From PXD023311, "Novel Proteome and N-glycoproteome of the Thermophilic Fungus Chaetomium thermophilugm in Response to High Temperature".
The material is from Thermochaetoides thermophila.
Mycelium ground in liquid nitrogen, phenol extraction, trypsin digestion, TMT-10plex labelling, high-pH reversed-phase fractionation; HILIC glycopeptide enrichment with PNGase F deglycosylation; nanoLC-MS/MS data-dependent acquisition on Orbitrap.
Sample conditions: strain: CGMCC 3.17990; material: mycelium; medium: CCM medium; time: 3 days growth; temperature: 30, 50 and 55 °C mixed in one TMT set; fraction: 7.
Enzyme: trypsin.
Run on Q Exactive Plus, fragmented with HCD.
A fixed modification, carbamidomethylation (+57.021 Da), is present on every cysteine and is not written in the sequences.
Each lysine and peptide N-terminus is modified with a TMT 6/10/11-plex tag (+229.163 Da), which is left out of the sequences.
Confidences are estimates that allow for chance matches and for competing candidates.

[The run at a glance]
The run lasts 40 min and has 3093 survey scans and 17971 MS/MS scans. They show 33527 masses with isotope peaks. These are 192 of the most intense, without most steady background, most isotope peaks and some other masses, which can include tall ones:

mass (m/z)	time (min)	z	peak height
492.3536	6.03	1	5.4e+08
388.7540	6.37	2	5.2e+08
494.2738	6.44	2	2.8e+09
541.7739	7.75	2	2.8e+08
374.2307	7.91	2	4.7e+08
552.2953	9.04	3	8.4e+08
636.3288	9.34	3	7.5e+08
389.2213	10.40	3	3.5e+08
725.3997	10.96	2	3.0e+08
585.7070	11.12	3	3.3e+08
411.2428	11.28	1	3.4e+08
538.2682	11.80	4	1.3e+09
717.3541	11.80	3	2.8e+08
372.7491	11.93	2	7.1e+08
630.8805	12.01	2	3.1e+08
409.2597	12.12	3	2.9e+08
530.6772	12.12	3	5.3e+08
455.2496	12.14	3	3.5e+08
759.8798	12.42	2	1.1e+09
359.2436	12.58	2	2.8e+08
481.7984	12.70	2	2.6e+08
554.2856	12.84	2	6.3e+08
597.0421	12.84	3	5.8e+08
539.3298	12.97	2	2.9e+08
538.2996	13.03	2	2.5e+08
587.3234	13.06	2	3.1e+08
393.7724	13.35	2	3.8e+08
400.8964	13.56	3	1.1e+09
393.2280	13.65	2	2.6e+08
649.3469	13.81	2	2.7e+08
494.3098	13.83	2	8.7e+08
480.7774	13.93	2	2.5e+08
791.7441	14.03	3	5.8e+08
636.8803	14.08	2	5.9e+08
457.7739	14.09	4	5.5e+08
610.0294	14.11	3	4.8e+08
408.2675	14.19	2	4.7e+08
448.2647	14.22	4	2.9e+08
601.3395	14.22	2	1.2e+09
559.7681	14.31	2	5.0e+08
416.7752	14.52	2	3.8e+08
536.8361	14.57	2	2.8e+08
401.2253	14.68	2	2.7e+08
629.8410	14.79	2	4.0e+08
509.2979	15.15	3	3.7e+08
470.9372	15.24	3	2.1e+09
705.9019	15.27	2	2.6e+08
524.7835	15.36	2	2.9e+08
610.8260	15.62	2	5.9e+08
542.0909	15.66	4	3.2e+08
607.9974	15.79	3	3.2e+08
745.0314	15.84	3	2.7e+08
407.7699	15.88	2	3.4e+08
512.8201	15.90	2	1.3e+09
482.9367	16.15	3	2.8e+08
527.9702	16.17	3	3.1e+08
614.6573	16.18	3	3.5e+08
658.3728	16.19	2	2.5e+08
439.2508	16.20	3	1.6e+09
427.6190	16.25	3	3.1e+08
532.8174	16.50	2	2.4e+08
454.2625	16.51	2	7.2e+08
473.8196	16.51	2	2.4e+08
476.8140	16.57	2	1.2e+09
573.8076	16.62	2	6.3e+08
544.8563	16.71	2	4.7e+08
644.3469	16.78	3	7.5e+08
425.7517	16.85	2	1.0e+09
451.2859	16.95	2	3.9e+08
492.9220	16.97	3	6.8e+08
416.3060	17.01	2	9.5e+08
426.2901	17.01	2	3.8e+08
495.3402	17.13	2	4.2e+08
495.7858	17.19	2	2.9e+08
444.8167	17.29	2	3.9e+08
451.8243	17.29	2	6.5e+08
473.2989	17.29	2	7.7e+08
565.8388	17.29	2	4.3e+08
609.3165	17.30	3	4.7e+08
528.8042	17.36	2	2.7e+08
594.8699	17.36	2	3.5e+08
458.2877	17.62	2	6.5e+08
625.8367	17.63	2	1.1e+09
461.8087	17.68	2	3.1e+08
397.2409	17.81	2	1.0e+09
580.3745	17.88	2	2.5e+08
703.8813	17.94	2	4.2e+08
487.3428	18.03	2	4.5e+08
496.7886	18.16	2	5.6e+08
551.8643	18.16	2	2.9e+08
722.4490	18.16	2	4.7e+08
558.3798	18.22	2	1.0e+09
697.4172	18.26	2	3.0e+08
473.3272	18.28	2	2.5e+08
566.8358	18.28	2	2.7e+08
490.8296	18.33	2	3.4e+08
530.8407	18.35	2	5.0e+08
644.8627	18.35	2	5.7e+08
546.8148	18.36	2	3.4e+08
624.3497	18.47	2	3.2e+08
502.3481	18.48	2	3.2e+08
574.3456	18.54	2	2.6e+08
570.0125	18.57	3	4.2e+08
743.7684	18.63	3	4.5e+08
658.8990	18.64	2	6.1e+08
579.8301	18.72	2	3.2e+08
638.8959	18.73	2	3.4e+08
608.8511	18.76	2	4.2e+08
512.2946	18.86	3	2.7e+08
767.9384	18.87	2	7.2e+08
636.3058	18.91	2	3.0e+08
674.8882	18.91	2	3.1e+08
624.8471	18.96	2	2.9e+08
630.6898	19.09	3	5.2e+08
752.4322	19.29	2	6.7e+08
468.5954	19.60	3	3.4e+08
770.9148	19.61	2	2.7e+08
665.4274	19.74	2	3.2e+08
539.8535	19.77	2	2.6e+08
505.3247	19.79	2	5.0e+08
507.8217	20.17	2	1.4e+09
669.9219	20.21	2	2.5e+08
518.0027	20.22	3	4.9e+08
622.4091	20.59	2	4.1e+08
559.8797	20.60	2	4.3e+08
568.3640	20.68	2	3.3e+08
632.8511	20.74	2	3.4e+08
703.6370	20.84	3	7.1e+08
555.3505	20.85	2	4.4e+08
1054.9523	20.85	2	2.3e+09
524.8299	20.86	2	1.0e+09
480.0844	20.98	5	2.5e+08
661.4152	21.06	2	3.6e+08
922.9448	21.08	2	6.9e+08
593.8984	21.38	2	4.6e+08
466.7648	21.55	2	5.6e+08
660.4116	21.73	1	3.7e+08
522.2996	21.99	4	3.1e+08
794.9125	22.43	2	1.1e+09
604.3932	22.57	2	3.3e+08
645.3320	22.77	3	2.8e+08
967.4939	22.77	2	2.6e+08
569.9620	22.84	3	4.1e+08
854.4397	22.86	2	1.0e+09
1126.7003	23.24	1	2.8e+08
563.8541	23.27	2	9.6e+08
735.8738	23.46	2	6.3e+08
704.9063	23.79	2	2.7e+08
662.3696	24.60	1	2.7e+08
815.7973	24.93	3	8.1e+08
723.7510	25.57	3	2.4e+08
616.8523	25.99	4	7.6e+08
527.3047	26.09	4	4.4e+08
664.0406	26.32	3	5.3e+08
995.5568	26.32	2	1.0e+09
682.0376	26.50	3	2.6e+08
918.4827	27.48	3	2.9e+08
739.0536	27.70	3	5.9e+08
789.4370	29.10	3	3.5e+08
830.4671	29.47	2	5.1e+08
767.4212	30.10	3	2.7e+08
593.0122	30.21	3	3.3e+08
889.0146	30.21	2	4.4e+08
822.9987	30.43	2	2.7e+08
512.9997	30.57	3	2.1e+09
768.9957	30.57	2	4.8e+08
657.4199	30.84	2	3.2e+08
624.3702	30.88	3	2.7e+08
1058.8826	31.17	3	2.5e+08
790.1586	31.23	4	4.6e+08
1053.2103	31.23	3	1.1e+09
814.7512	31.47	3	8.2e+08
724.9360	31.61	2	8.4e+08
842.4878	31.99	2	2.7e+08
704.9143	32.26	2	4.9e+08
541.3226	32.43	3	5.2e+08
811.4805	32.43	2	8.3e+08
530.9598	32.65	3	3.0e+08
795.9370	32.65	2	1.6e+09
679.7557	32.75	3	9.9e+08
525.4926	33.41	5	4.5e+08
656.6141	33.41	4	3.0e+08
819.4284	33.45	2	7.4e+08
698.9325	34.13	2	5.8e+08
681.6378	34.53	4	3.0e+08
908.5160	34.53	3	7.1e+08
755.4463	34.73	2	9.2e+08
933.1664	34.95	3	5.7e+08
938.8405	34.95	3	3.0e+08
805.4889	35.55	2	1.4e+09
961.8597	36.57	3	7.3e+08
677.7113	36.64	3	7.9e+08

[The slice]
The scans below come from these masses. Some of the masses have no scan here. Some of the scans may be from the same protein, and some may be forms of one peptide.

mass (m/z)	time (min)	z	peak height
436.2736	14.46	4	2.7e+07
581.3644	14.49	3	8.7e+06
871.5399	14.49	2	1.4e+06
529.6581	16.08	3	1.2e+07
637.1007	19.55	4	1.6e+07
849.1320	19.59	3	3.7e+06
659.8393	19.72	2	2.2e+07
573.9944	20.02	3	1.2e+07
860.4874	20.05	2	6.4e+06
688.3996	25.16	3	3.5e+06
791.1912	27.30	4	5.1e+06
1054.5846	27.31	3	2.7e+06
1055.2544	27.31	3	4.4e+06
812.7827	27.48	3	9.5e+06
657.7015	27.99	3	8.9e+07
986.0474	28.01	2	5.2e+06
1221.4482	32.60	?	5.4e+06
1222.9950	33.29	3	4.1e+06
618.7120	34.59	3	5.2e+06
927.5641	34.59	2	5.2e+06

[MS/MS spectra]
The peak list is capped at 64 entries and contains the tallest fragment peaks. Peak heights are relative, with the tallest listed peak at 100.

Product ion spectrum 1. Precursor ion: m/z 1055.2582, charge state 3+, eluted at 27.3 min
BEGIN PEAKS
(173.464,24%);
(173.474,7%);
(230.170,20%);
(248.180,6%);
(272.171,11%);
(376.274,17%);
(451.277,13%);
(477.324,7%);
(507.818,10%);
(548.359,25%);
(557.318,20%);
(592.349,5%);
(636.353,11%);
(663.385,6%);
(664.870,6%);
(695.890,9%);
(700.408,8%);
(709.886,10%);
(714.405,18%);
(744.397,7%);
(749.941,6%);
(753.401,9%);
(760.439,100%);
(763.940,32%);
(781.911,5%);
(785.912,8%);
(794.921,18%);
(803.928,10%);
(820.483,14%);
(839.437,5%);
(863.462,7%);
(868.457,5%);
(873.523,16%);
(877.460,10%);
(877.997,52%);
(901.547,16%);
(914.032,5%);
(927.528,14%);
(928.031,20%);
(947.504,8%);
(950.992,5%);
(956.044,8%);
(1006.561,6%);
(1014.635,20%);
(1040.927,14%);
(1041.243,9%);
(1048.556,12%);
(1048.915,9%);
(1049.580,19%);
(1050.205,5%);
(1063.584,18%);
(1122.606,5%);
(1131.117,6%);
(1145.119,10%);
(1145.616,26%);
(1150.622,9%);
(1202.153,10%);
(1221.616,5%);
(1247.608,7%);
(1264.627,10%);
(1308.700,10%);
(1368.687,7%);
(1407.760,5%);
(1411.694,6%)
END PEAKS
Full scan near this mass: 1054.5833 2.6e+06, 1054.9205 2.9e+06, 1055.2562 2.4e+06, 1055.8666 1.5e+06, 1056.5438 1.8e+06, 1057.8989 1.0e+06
Sequence: GEQLKPGCVVIDVGTNYIPDATK at M+2 (strong) / GEQKLPGCVVIDVGTNYIPDATK at M+2 (very weak)
Source protein: C-1-tetrahydrofolate synthase, cytoplasmic (CTHT_0045900, G0S9H4, Chaetomium thermophilum)
Identified fragments (top candidate):
  230.170 whole tag
  376.274 y1
  477.324 y2
  507.818 b5²⁺
  548.359 y3
  663.385 y4
  664.870 b8²⁺
  714.405 b9²⁺
  760.439 y5
  763.940 b10²⁺
  820.483 b11²⁺
  873.523 y6
  877.997 b12²⁺
  927.528 b13²⁺
  928.031 b13²⁺ iso1
  956.044 b14²⁺
  1006.561 b15²⁺
  1014.635 b5
  1048.915 parent-NH3³⁺
  1063.584 b16²⁺
  1145.119 b17²⁺
  1145.616 b17²⁺ iso1
  1150.622 y8
  1308.700 y10
  1407.760 y11

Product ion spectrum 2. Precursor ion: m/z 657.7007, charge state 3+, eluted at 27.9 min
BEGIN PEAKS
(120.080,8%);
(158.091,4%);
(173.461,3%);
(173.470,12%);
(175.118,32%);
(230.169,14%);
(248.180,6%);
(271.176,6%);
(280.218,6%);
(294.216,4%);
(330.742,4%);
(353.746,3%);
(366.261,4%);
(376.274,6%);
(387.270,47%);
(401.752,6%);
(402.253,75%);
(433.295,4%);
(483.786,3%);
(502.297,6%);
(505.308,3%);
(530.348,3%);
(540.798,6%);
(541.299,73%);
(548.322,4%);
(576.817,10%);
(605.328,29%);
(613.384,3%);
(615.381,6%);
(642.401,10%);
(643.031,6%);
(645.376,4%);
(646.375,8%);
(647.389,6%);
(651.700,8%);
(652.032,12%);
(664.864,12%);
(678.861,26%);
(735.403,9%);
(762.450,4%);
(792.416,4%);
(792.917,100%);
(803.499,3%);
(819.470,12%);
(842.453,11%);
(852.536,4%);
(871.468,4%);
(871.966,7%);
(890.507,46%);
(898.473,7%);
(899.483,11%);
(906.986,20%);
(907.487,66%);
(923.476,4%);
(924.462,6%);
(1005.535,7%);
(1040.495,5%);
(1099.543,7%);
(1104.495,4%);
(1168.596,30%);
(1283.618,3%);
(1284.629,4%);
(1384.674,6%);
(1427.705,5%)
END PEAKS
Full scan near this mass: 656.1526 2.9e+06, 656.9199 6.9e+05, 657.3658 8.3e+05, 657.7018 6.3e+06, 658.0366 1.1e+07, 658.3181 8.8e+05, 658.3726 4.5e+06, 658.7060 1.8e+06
Sequence: KTDYDAGFLDVLR (very strong)
Source protein: Glucosamine 6-phosphate N-acetyltransferase (CTHT_0011460, G0S0W3, Chaetomium thermophilum)
Identified fragments:
  120.080 immonium F
  158.091 y1-NH3
  175.118 y1
  230.169 whole tag
  271.176 y2-NH3
  294.216 b1²⁺
  387.270 y3
  402.253 b3²⁺
  483.786 b4²⁺
  502.297 y4
  541.299 b5²⁺
  576.817 b6²⁺
  605.328 b7²⁺
  615.381 y5
  651.700 parent-H2O³⁺
  652.032 parent-NH3³⁺
  678.861 b8²⁺
  735.403 b9²⁺
  762.450 y6
  792.917 b10²⁺
  803.499 b3
  819.470 y7
  842.453 b11²⁺
  890.507 y8
  1005.535 y9
  1168.596 y10
  1283.618 y11
  1284.629 y11 iso1
  1384.674 y12

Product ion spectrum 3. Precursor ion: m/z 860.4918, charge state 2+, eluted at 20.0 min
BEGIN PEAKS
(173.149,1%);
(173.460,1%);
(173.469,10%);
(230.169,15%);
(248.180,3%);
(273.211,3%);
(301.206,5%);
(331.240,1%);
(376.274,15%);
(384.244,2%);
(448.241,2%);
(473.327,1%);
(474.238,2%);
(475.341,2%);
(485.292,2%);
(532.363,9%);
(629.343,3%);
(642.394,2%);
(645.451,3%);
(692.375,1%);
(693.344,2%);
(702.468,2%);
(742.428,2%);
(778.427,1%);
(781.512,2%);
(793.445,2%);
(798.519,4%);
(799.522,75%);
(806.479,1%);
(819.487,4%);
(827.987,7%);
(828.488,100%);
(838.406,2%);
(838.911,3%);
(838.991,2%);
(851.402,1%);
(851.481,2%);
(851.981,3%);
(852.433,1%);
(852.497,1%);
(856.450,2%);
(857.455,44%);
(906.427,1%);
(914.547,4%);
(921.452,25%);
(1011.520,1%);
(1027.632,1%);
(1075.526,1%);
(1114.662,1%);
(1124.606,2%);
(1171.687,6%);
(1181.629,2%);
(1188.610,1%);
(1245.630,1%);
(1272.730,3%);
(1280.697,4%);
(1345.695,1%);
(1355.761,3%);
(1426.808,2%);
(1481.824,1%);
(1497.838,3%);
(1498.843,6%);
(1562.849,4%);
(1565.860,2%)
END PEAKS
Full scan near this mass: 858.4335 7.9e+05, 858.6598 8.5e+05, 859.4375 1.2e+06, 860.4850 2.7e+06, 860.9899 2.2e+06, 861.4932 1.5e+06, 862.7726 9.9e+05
Sequence: AM[+15.9949]TGSLDPGLGVK (strong)
Source protein: Aminopeptidase-like protein (CTHT_0065300, G0SG74, Chaetomium thermophilum)
Identified fragments:
  230.169 whole tag
  273.211 a1
  301.206 b1
  376.274 y1
  384.244 b2-CH4SO
  448.241 b2
  475.341 y2
  485.292 b3-CH4SO
  532.363 y3
  629.343 b5-CH4SO
  645.451 y4
  693.344 b5
  702.468 y5
  742.428 b6-CH4SO
  799.522 y6
  828.488 parent-CH4SO²⁺
  851.481 parent-H2O²⁺
  851.981 parent-NH3²⁺
  857.455 b7-CH4SO
  914.547 y7
  921.452 b7
  1027.632 y8
  1075.526 b9
  1114.662 y9
  1124.606 b10-CH4SO
  1171.687 y10
  1181.629 b11-CH4SO
  1188.610 b10
  1245.630 b11
  1272.730 y11
  1280.697 b12-CH4SO
  1355.761 y12-CH4SO

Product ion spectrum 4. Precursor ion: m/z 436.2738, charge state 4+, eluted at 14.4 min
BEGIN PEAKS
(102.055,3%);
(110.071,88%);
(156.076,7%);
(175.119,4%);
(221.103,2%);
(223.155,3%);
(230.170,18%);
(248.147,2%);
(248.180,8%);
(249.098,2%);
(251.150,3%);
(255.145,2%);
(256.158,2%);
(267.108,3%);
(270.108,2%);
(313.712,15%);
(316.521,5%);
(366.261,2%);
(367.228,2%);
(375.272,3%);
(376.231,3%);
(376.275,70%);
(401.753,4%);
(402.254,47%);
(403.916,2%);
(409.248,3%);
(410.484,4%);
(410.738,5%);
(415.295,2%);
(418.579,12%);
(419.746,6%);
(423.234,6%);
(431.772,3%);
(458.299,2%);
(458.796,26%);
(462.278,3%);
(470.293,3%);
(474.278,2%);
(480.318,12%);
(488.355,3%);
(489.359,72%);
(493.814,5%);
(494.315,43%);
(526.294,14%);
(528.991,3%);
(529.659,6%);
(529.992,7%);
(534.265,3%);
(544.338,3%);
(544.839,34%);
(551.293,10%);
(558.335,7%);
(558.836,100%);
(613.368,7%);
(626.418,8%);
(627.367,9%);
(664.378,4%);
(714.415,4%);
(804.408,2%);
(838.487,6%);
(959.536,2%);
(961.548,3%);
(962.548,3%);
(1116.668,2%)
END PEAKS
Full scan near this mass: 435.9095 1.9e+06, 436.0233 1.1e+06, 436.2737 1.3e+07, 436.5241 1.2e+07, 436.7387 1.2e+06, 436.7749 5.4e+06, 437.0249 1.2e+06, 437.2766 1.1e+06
Sequence: TKDLAEHLK (very strong)
Source protein: C-1-tetrahydrofolate synthase, cytoplasmic (CTHT_0045900, G0S9H4, Chaetomium thermophilum)
Identified fragments:
  102.055 immonium E
  110.071 immonium H
  223.155 int. HL-CO
  230.170 whole tag
  249.098 int. EH-H2O
  251.150 int. HL
  267.108 int. EH
  313.712 y3²⁺
  376.275 y1
  402.254 b3²⁺
  418.579 b7³⁺
  431.772 parent-H2O⁴⁺
  458.796 b4²⁺
  470.293 y6²⁺
  489.359 y2
  494.315 b5²⁺
  558.836 b6²⁺
  626.418 y3
  627.367 b7²⁺
  1116.668 b6

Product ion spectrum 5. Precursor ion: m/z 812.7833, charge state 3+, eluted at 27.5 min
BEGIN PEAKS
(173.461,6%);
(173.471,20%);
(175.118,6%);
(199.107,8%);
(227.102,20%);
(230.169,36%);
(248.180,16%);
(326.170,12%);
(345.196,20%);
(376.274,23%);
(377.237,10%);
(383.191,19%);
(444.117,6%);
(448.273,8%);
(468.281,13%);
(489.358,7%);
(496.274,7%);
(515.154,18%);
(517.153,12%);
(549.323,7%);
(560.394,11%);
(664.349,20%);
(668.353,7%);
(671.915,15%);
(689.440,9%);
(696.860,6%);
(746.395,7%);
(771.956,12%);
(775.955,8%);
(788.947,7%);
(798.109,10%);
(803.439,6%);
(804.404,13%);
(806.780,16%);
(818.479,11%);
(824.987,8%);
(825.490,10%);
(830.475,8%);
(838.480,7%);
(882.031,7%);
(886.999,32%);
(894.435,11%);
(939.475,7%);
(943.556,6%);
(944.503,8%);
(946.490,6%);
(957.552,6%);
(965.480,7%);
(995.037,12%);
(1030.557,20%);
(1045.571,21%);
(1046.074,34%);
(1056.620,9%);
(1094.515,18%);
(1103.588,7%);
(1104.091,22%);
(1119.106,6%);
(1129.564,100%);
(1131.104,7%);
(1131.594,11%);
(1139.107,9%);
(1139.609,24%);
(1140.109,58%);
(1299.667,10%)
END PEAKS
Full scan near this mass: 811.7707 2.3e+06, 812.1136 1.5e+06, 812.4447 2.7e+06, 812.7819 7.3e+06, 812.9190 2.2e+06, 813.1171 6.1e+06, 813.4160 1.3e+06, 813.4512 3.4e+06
Sequence: FATDTEAEVAVVREEAIK (very strong)
Source protein: C-1-tetrahydrofolate synthase, cytoplasmic (CTHT_0045900, G0S9H4, Chaetomium thermophilum)
Identified fragments:
  230.169 whole tag
  376.274 y1
  377.237 b1
  448.273 b2
  489.358 y2
  549.323 b3
  560.394 y3
  664.349 b4
  671.915 y10²⁺
  689.440 y4
  771.956 y12²⁺
  806.780 parent-H2O³⁺
  818.479 y5
  886.999 y14²⁺
  894.435 b6
  944.503 y15²⁺
  957.552 y6-NH3
  965.480 b7
  995.037 y16²⁺
  1030.557 y17²⁺
  1056.620 y7-NH3
  1094.515 b8

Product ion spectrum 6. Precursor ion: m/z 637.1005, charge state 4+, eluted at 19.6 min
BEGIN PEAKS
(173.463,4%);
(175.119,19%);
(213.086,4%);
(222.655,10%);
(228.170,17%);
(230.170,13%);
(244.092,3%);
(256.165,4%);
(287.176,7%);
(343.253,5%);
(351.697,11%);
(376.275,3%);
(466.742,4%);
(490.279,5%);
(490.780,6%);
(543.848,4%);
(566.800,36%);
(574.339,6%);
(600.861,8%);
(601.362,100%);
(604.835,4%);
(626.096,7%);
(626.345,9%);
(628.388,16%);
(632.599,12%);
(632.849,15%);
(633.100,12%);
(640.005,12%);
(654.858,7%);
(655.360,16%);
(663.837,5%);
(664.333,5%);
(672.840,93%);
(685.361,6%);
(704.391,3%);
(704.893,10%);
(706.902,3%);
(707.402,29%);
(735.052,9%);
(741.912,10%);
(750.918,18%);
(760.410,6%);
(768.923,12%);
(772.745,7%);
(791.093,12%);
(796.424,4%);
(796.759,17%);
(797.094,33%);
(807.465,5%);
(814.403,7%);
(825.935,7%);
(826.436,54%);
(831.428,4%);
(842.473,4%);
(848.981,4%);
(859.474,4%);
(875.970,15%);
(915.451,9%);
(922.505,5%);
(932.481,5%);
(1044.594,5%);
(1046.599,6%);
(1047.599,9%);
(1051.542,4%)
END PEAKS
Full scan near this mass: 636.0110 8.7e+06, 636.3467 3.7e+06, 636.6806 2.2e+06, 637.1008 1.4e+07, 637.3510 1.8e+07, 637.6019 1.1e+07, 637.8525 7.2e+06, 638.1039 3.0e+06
Sequence: LGIDKTDPDSLTEEEIRR (very strong)
Source protein: C-1-tetrahydrofolate synthase, cytoplasmic (CTHT_0045900, G0S9H4, Chaetomium thermophilum)
Identified fragments:
  175.119 y1
  213.086 int. DP
  222.655 y3²⁺
  230.170 whole tag
  287.176 y4²⁺
  343.253 b1
  351.697 y5²⁺
  466.742 y7²⁺
  543.848 b6²⁺
  566.800 y9²⁺
  574.339 int. DKT
  601.362 b7²⁺
  628.388 b4
  632.599 parent-H2O⁴⁺
  632.849 parent-NH3⁴⁺
  633.100 parent-NH3⁴⁺ iso1
  640.005 y14³⁺
  663.837 y11-H2O²⁺
  664.333 y11-NH3²⁺
  672.840 y11²⁺
  685.361 y5-NH3
  707.402 b9²⁺
  735.052 y17³⁺
  741.912 b10-H2O²⁺
  750.918 b10²⁺
  791.093 b17³⁺
  807.465 b11²⁺
  814.403 y6-NH3
  831.428 y6
  848.981 b12-H2O²⁺
  915.451 y7-NH3
  922.505 b13²⁺
  932.481 y7
  1051.542 b15²⁺

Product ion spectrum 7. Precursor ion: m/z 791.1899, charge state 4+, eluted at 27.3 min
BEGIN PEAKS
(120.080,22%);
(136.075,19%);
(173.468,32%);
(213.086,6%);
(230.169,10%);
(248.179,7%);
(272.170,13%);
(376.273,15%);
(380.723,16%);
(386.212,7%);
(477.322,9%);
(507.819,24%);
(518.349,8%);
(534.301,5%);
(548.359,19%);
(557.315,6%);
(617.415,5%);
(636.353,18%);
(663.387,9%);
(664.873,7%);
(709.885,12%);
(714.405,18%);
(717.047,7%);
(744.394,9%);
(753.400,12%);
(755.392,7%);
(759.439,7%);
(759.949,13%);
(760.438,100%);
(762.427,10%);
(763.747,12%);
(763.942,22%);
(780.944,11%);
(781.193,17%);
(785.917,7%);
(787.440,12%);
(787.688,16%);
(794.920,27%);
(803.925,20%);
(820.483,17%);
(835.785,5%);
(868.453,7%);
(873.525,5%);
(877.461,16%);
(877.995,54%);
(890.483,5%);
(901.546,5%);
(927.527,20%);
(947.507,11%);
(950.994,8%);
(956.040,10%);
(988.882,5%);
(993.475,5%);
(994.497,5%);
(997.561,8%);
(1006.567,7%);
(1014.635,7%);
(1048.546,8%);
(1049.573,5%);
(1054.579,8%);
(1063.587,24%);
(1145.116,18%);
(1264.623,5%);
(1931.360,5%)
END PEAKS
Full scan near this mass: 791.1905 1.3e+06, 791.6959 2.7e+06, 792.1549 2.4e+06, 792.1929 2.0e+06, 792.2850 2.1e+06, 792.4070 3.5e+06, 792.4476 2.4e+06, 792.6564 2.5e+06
Sequence: GEQLKPGCVVIDVGTNYIPDATK (very strong)
Source protein: C-1-tetrahydrofolate synthase, cytoplasmic (CTHT_0045900, G0S9H4, Chaetomium thermophilum)
Identified fragments:
  136.075 immonium Y
  213.086 int. PD
  230.169 whole tag
  376.273 y1
  380.723 y5²⁺
  477.322 y2
  507.819 b5²⁺
  548.359 y3
  663.387 y4
  664.873 b8²⁺
  714.405 b9²⁺
  760.438 y5
  763.942 b10²⁺
  820.483 b11²⁺
  873.525 y6
  877.995 b12²⁺
  927.527 b13²⁺
  956.040 b14²⁺
  997.561 b15-H2O²⁺
  1006.567 b15²⁺
  1014.635 b5
  1054.579 b16-H2O²⁺
  1063.587 b16²⁺
  1145.116 b17²⁺

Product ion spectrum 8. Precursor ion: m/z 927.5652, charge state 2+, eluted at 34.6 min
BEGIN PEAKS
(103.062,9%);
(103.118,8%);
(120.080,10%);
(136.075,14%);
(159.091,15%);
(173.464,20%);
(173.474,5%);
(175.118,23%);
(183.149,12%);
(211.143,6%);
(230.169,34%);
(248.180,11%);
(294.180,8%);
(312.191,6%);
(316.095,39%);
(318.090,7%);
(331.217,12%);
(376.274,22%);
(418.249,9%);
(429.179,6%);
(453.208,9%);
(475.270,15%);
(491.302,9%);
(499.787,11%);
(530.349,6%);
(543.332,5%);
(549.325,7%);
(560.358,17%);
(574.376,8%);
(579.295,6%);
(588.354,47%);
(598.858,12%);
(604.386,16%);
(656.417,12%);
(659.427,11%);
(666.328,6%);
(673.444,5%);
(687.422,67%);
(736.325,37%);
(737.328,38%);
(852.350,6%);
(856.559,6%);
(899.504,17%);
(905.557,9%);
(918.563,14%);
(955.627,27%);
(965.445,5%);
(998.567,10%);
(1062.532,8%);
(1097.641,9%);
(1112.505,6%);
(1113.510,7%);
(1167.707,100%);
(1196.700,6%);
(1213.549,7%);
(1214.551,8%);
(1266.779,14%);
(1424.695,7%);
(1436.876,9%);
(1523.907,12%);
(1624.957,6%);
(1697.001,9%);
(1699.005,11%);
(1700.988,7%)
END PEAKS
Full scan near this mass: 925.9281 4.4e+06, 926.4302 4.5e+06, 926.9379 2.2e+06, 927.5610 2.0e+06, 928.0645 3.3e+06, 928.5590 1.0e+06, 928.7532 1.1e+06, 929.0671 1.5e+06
Sequence: TSGLVPDVVVVVATIR (very strong)
Source protein: C-1-tetrahydrofolate synthase, cytoplasmic (CTHT_0045900, G0S9H4, Chaetomium thermophilum)
Identified fragments:
  175.118 y1
  230.169 whole tag
  331.217 b1
  418.249 b2
  475.270 b3
  560.358 a4
  588.354 b4
  659.427 a5
  687.422 b5
  856.559 y8
  899.504 b7
  918.563 parent-H2O²⁺
  955.627 y9
  998.567 b8
  1097.641 b9
  1167.707 y11
  1196.700 b10
  1266.779 y12
  1436.876 y14
  1523.907 y15

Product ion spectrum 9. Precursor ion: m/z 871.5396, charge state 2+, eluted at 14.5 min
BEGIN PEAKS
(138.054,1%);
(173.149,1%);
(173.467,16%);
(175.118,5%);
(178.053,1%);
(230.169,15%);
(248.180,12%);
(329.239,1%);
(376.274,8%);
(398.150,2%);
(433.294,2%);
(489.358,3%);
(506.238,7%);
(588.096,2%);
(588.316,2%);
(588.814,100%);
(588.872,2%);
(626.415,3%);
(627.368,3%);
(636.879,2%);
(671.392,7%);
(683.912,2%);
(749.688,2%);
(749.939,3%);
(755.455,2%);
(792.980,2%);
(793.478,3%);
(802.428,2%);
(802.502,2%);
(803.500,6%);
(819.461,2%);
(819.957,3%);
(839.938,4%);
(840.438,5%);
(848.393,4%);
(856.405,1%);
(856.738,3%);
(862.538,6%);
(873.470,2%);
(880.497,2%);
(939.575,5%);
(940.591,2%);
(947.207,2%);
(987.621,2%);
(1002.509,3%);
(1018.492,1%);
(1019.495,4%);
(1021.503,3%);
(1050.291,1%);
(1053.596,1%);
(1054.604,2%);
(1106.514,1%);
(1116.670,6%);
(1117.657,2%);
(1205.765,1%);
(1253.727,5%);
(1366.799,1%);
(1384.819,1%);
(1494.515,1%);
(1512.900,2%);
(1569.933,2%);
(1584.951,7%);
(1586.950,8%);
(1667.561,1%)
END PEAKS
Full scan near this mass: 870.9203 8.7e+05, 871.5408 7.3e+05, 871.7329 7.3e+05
The same neutral mass as scan 4, at another charge and at about the same time. The peaks in common include scan 4's b6, b7²⁺, y1, y2 and y3.
Sequence: TKDLAEHLK (very strong)
Source protein: C-1-tetrahydrofolate synthase, cytoplasmic (CTHT_0045900, G0S9H4, Chaetomium thermophilum)
Identified fragments:
  230.169 whole tag
  376.274 y1
  489.358 y2
  626.415 y3
  627.368 b7²⁺
  683.912 b8²⁺
  755.455 y4
  803.500 b3
  862.538 parent-H2O²⁺
  939.575 y6
  987.621 b5
  1054.604 y7
  1116.670 b6
  1253.727 b7
  1366.799 b8

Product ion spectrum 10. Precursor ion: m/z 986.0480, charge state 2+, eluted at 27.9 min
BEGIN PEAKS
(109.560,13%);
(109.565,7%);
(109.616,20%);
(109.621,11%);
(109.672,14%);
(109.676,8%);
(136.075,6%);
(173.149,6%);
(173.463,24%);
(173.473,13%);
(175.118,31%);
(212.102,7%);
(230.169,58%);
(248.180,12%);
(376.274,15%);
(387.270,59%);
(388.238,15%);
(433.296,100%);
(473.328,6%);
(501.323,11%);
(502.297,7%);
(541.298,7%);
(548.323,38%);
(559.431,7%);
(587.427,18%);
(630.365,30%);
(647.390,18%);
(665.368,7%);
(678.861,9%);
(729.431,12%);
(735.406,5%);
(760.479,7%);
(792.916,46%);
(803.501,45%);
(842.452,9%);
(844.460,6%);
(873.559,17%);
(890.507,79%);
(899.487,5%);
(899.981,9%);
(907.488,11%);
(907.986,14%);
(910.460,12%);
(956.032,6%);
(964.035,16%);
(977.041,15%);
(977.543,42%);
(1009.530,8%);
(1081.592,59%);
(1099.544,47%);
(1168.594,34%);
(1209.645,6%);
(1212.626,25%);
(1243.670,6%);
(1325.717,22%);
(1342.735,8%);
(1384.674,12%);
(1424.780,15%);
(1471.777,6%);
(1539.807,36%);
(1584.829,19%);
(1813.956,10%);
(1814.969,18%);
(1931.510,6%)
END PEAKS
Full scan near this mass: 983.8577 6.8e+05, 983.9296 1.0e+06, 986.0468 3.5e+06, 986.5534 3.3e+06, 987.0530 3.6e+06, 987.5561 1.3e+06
Same neutral mass as scan 2, in a different charge state and at about the same time. Recurring here: that scan's b10²⁺, b11²⁺, y1, y3, y4, y8, y10 and y12.
Sequence: KTDYDAGFLDVLR (very strong)
Source protein: Glucosamine 6-phosphate N-acetyltransferase (CTHT_0011460, G0S0W3, Chaetomium thermophilum)
Identified fragments:
  136.075 immonium Y
  175.118 y1
  230.169 whole tag
  387.270 y3
  502.297 y4
  559.431 a1
  587.427 b1
  678.861 b8²⁺
  735.406 b9²⁺
  792.916 b10²⁺
  803.501 b3
  842.452 b11²⁺
  890.507 y8
  977.041 parent-H2O²⁺
  977.543 parent-NH3²⁺
  1081.592 b5
  1168.594 y10
  1209.645 b7
  1384.674 y12
  1584.829 b10

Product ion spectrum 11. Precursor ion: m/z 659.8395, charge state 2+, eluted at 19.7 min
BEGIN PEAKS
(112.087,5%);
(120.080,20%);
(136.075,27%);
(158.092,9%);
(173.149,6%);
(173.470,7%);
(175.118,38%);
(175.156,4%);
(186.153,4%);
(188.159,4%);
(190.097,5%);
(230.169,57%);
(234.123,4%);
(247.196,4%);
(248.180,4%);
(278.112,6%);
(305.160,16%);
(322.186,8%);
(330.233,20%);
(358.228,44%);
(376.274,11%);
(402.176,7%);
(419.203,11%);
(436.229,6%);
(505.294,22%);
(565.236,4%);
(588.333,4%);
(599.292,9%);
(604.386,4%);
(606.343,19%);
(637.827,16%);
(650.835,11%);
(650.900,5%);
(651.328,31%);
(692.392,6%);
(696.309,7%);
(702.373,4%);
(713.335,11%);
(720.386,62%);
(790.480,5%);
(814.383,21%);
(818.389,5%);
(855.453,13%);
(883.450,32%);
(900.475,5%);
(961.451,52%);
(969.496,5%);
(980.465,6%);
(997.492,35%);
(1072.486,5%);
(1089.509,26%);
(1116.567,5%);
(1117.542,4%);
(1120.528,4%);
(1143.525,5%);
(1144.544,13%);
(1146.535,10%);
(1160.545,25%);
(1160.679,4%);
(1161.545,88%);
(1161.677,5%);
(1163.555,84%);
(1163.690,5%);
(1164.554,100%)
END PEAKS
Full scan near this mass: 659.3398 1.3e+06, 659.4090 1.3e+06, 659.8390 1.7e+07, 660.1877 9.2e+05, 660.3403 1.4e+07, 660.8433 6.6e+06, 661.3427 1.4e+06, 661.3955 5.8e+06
Sequence: QFTNYNFR (very strong)
Source protein: Complex 1 LYR protein domain-containing protein (CTHT_0012290, G0S144, Chaetomium thermophilum)
Identified fragments:
  112.087 immonium R-NH3
  120.080 immonium F
  136.075 immonium Y
  158.092 y1-NH3
  175.118 y1
  230.169 whole tag
  278.112 int. NY
  305.160 y2-NH3
  322.186 y2
  330.233 a1
  358.228 b1
  419.203 y3-NH3
  436.229 y3
  505.294 b2
  588.333 b3-H2O
  599.292 y4
  606.343 b3
  650.835 parent-H2O²⁺
  651.328 parent-NH3²⁺
  692.392 a4
  696.309 y5-NH3
  702.373 b4-H2O
  713.335 y5
  720.386 b4
  814.383 y6
  855.453 a5
  883.450 b5
  961.451 y7
  969.496 a6
  980.465 b6-NH3
  997.492 b6

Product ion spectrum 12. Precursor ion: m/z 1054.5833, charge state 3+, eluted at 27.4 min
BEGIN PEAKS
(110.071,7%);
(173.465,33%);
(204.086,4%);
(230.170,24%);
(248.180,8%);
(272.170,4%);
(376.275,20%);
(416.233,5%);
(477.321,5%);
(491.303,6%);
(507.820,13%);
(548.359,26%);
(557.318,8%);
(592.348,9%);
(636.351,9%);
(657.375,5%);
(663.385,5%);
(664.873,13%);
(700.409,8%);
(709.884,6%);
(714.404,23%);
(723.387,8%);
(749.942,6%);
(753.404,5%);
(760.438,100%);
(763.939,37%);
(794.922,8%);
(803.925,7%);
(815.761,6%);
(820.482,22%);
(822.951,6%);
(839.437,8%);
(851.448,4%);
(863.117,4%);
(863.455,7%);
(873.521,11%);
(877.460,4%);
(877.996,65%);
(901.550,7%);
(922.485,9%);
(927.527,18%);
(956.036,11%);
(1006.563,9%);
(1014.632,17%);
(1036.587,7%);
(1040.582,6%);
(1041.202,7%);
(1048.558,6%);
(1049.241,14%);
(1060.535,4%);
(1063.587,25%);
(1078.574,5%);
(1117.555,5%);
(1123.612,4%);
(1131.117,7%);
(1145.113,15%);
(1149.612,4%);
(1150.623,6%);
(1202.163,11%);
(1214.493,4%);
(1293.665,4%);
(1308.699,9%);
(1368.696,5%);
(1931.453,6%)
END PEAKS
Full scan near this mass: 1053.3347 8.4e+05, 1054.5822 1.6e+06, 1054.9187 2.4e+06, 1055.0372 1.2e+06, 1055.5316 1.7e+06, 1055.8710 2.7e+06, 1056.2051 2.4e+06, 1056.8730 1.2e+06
The same neutral mass as scan 7, in a different charge state and at about the same time. The peaks in common include scan 7's b16²⁺, b17²⁺, y1, y2, y3, y4, y5 and y6.
Sequence: GEQLKPGCVVIDVGTNYIPDATK (very strong)
Source protein: C-1-tetrahydrofolate synthase, cytoplasmic (CTHT_0045900, G0S9H4, Chaetomium thermophilum)
Identified fragments:
  230.170 whole tag
  376.275 y1
  416.233 b2
  477.321 y2
  507.820 b5²⁺
  548.359 y3
  657.375 b4
  663.385 y4
  664.873 b8²⁺
  714.404 b9²⁺
  760.438 y5
  763.939 b10²⁺
  820.482 b11²⁺
  873.521 y6
  877.996 b12²⁺
  927.527 b13²⁺
  956.036 b14²⁺
  1006.563 b15²⁺
  1014.632 b5
  1036.587 y7
  1063.587 b16²⁺
  1145.113 b17²⁺
  1150.623 y8
  1308.699 y10

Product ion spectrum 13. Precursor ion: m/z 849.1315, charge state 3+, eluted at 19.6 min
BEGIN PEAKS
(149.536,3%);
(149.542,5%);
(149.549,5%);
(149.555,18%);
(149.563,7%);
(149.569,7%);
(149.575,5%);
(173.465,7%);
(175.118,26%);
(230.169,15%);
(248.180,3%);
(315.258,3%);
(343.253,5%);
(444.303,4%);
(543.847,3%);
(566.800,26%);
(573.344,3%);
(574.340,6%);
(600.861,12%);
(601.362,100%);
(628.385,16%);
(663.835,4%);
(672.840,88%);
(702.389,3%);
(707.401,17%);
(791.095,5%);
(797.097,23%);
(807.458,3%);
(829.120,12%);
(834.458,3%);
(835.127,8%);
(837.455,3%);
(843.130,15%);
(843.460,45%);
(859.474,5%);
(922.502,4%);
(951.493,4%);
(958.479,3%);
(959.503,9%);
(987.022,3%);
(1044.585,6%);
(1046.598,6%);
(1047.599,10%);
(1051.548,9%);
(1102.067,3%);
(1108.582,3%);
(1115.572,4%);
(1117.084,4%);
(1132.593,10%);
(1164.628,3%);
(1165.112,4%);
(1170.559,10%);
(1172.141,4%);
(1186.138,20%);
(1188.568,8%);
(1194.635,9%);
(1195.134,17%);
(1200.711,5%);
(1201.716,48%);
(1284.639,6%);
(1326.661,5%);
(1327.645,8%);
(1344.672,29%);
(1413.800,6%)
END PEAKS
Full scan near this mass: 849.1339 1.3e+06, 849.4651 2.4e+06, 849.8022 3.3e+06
The same neutral mass as scan 6, in a different charge state and at about the same time. Recurring here: that scan's b7²⁺, b9²⁺, b11²⁺, b13²⁺, b15²⁺, y1, y9²⁺ and y11²⁺.
Sequence: LGIDKTDPDSLTEEEIRR (very strong)
Source protein: C-1-tetrahydrofolate synthase, cytoplasmic (CTHT_0045900, G0S9H4, Chaetomium thermophilum)
Identified fragments:
  175.118 y1
  230.169 whole tag
  315.258 a1
  343.253 b1
  444.303 y3
  543.847 b6²⁺
  566.800 y9²⁺
  573.344 y4
  574.340 int. DKT
  601.362 b7²⁺
  628.385 b4
  663.835 y11-H2O²⁺
  672.840 y11²⁺
  702.389 y5
  707.401 b9²⁺
  807.458 b11²⁺
  843.130 parent-H2O³⁺
  843.460 parent-NH3³⁺
  922.502 b13²⁺
  959.503 y14²⁺
  987.022 b14²⁺
  1051.548 b15²⁺
  1102.067 y17²⁺
  1115.572 y9-NH3
  1132.593 y9
  1186.138 b17²⁺
  1201.716 b7
  1326.661 y11-H2O
  1327.645 y11-NH3
  1344.672 y11
  1413.800 b9

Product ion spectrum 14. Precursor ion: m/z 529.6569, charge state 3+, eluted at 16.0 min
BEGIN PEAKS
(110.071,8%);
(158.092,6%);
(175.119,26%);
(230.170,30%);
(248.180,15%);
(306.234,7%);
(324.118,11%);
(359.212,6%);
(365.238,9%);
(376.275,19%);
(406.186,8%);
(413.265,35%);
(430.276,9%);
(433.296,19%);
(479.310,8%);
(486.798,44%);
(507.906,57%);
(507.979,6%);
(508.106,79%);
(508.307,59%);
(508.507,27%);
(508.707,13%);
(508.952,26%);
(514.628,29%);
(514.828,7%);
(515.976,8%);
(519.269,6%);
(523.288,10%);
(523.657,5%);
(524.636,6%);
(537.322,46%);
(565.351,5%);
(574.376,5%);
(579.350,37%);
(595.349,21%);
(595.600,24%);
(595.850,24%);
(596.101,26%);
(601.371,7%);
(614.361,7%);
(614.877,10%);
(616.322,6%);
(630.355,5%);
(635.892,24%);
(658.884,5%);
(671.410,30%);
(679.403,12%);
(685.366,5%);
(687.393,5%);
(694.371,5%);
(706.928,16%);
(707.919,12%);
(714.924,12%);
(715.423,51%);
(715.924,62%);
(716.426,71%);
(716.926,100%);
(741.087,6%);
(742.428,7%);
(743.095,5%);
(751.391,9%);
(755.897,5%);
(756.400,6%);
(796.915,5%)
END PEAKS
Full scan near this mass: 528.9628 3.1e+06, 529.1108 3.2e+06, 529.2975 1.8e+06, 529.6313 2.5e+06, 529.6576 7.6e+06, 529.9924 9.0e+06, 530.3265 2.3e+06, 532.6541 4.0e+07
Sequence: EQLKAEIAAR (strong)
Source protein: C-1-tetrahydrofolate synthase, cytoplasmic (CTHT_0045900, G0S9H4, Chaetomium thermophilum)
Identified fragments:
  158.092 y1-NH3
  175.119 y1
  230.170 whole tag
  359.212 b1
  430.276 y4
  479.310 b4²⁺
  514.828 b5²⁺
  523.657 parent-H2O³⁺
  579.350 b6²⁺
  614.877 y9²⁺
  630.355 y6
  635.892 b7²⁺
  671.410 b8²⁺
  706.928 b9²⁺

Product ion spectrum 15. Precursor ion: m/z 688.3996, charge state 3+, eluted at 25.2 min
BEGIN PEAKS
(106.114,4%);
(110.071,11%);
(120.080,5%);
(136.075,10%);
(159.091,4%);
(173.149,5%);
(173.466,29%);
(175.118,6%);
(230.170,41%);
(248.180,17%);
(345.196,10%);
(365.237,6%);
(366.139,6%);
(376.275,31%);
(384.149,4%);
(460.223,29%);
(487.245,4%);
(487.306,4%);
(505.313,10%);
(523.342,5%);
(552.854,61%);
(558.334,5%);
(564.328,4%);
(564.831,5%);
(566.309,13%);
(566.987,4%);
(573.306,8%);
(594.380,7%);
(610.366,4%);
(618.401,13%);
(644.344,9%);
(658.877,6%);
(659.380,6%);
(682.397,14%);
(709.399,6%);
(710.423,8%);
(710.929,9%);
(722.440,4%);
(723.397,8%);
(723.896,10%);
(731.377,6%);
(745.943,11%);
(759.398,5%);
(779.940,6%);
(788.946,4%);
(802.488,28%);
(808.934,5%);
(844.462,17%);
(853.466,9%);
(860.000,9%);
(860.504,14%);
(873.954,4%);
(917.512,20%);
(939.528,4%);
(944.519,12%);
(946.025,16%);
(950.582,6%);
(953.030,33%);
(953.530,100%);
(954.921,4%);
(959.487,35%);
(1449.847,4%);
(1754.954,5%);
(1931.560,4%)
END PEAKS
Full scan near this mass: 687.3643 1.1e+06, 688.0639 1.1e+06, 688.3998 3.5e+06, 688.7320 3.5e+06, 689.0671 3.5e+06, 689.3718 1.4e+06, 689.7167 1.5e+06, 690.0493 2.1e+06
Sequence: DDLASLDKELEK (very strong)
Source protein: Fms interacting protein (CTHT_0056350, G0SC89, Chaetomium thermophilum)
Identified fragments:
  230.170 whole tag
  345.196 b1
  376.275 y1
  460.223 b2
  487.306 y2-H2O
  505.313 y2
  552.854 y5²⁺
  573.306 b3
  610.366 y6²⁺
  618.401 y3
  644.344 b4
  658.877 b8²⁺
  659.380 b8²⁺ iso1
  682.397 parent-H2O³⁺
  710.423 y8²⁺
  710.929 y8²⁺ iso1
  723.397 b9²⁺
  723.896 b9²⁺ iso1
  731.377 b5
  745.943 y9²⁺
  779.940 b10²⁺
  802.488 y10²⁺
  844.462 b6
  860.000 y11²⁺
  860.504 y11²⁺ iso1
  959.487 b7

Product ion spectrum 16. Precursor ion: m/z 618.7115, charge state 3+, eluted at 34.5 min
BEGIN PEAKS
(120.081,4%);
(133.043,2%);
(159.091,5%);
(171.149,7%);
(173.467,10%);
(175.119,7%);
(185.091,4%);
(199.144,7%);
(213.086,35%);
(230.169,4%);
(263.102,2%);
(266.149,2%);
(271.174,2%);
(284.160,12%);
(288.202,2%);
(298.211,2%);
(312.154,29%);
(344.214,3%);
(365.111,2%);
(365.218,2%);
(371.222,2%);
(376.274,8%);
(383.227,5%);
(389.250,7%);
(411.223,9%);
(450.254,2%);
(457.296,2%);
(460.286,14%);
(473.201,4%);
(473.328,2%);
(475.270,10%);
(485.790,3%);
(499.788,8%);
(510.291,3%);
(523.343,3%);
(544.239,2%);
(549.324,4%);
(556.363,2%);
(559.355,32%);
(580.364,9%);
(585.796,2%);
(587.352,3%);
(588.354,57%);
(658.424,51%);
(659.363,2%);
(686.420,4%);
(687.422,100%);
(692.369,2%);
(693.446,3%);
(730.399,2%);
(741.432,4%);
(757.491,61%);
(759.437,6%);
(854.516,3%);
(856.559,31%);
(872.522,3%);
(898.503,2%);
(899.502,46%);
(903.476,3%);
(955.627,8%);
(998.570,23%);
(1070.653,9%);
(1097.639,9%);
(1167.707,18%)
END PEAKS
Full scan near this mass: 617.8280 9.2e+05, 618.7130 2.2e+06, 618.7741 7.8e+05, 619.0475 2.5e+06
The same neutral mass as scan 8, in a different charge state and at about the same time. Shared peaks include scan 8's b5, b7, b8, b9, y1, y8, y9 and y11.
Sequence: TSGLVPDVVVVVATIR (very strong)
Source protein: C-1-tetrahydrofolate synthase, cytoplasmic (CTHT_0045900, G0S9H4, Chaetomium thermophilum)
Identified fragments:
  171.149 int. VV-CO
  175.119 y1
  185.091 int. PD-CO
  199.144 int. VV
  213.086 int. PD
  230.169 whole tag
  271.174 y2-NH3
  288.202 y2
  298.211 int. VVV
  312.154 int. VPD
  389.250 y3
  411.223 int. VPDV
  460.286 y4
  475.270 b3
  510.291 int. PDVVV
  559.355 y5
  588.354 b4
  658.424 y6
  687.422 b5
  757.491 y7
  856.559 y8
  899.502 b7
  955.627 y9
  998.570 b8
  1070.653 y10
  1097.639 b9
  1167.707 y11

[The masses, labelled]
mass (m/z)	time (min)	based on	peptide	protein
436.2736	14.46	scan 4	TKDLAEHLK	C-1-tetrahydrofolate synthase, cytoplasmic (G0S9H4)
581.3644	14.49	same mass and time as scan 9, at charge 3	TKDLAEHLK	C-1-tetrahydrofolate synthase, cytoplasmic (G0S9H4)
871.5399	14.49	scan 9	TKDLAEHLK	C-1-tetrahydrofolate synthase, cytoplasmic (G0S9H4)
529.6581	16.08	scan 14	EQLKAEIAAR	C-1-tetrahydrofolate synthase, cytoplasmic (G0S9H4)
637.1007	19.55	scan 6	LGIDKTDPDSLTEEEIRR	C-1-tetrahydrofolate synthase, cytoplasmic (G0S9H4)
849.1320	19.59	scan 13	LGIDKTDPDSLTEEEIRR	C-1-tetrahydrofolate synthase, cytoplasmic (G0S9H4)
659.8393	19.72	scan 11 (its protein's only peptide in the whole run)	QFTNYNFR	Complex 1 LYR protein domain-containing protein (G0S144) (rests on one peptide)
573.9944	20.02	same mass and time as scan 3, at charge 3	AM[+15.9949]TGSLDPGLGVK	Aminopeptidase-like protein (G0SG74)
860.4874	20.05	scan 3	AM[+15.9949]TGSLDPGLGVK	Aminopeptidase-like protein (G0SG74)
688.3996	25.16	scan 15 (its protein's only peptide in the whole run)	DDLASLDKELEK	Fms interacting protein (G0SC89) (rests on one peptide)
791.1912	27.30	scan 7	GEQLKPGCVVIDVGTNYIPDATK	C-1-tetrahydrofolate synthase, cytoplasmic (G0S9H4)
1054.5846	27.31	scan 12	GEQLKPGCVVIDVGTNYIPDATK	C-1-tetrahydrofolate synthase, cytoplasmic (G0S9H4)
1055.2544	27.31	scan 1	GEQLKPGCVVIDVGTNYIPDATK at M+2	C-1-tetrahydrofolate synthase, cytoplasmic (G0S9H4)
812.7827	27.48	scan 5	FATDTEAEVAVVREEAIK	C-1-tetrahydrofolate synthase, cytoplasmic (G0S9H4)
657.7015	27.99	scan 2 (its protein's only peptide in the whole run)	KTDYDAGFLDVLR	Glucosamine 6-phosphate N-acetyltransferase (G0S0W3) (rests on one peptide)
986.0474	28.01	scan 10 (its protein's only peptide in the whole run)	KTDYDAGFLDVLR	Glucosamine 6-phosphate N-acetyltransferase (G0S0W3) (rests on one peptide)
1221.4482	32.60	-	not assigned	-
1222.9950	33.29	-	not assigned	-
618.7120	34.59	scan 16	TSGLVPDVVVVVATIR	C-1-tetrahydrofolate synthase, cytoplasmic (G0S9H4)
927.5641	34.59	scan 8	TSGLVPDVVVVVATIR	C-1-tetrahydrofolate synthase, cytoplasmic (G0S9H4)

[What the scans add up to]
- Scans 1, 4, 5, 6, 7, 8, 9, 12, 13, 14 and 16: 6 peptides of C-1-tetrahydrofolate synthase, cytoplasmic (CTHT_0045900, G0S9H4, Chaetomium thermophilum). These scans cover residues 151-160, 330-338, 355-377, 629-646, 825-840 and 897-914 of its 1074 residues.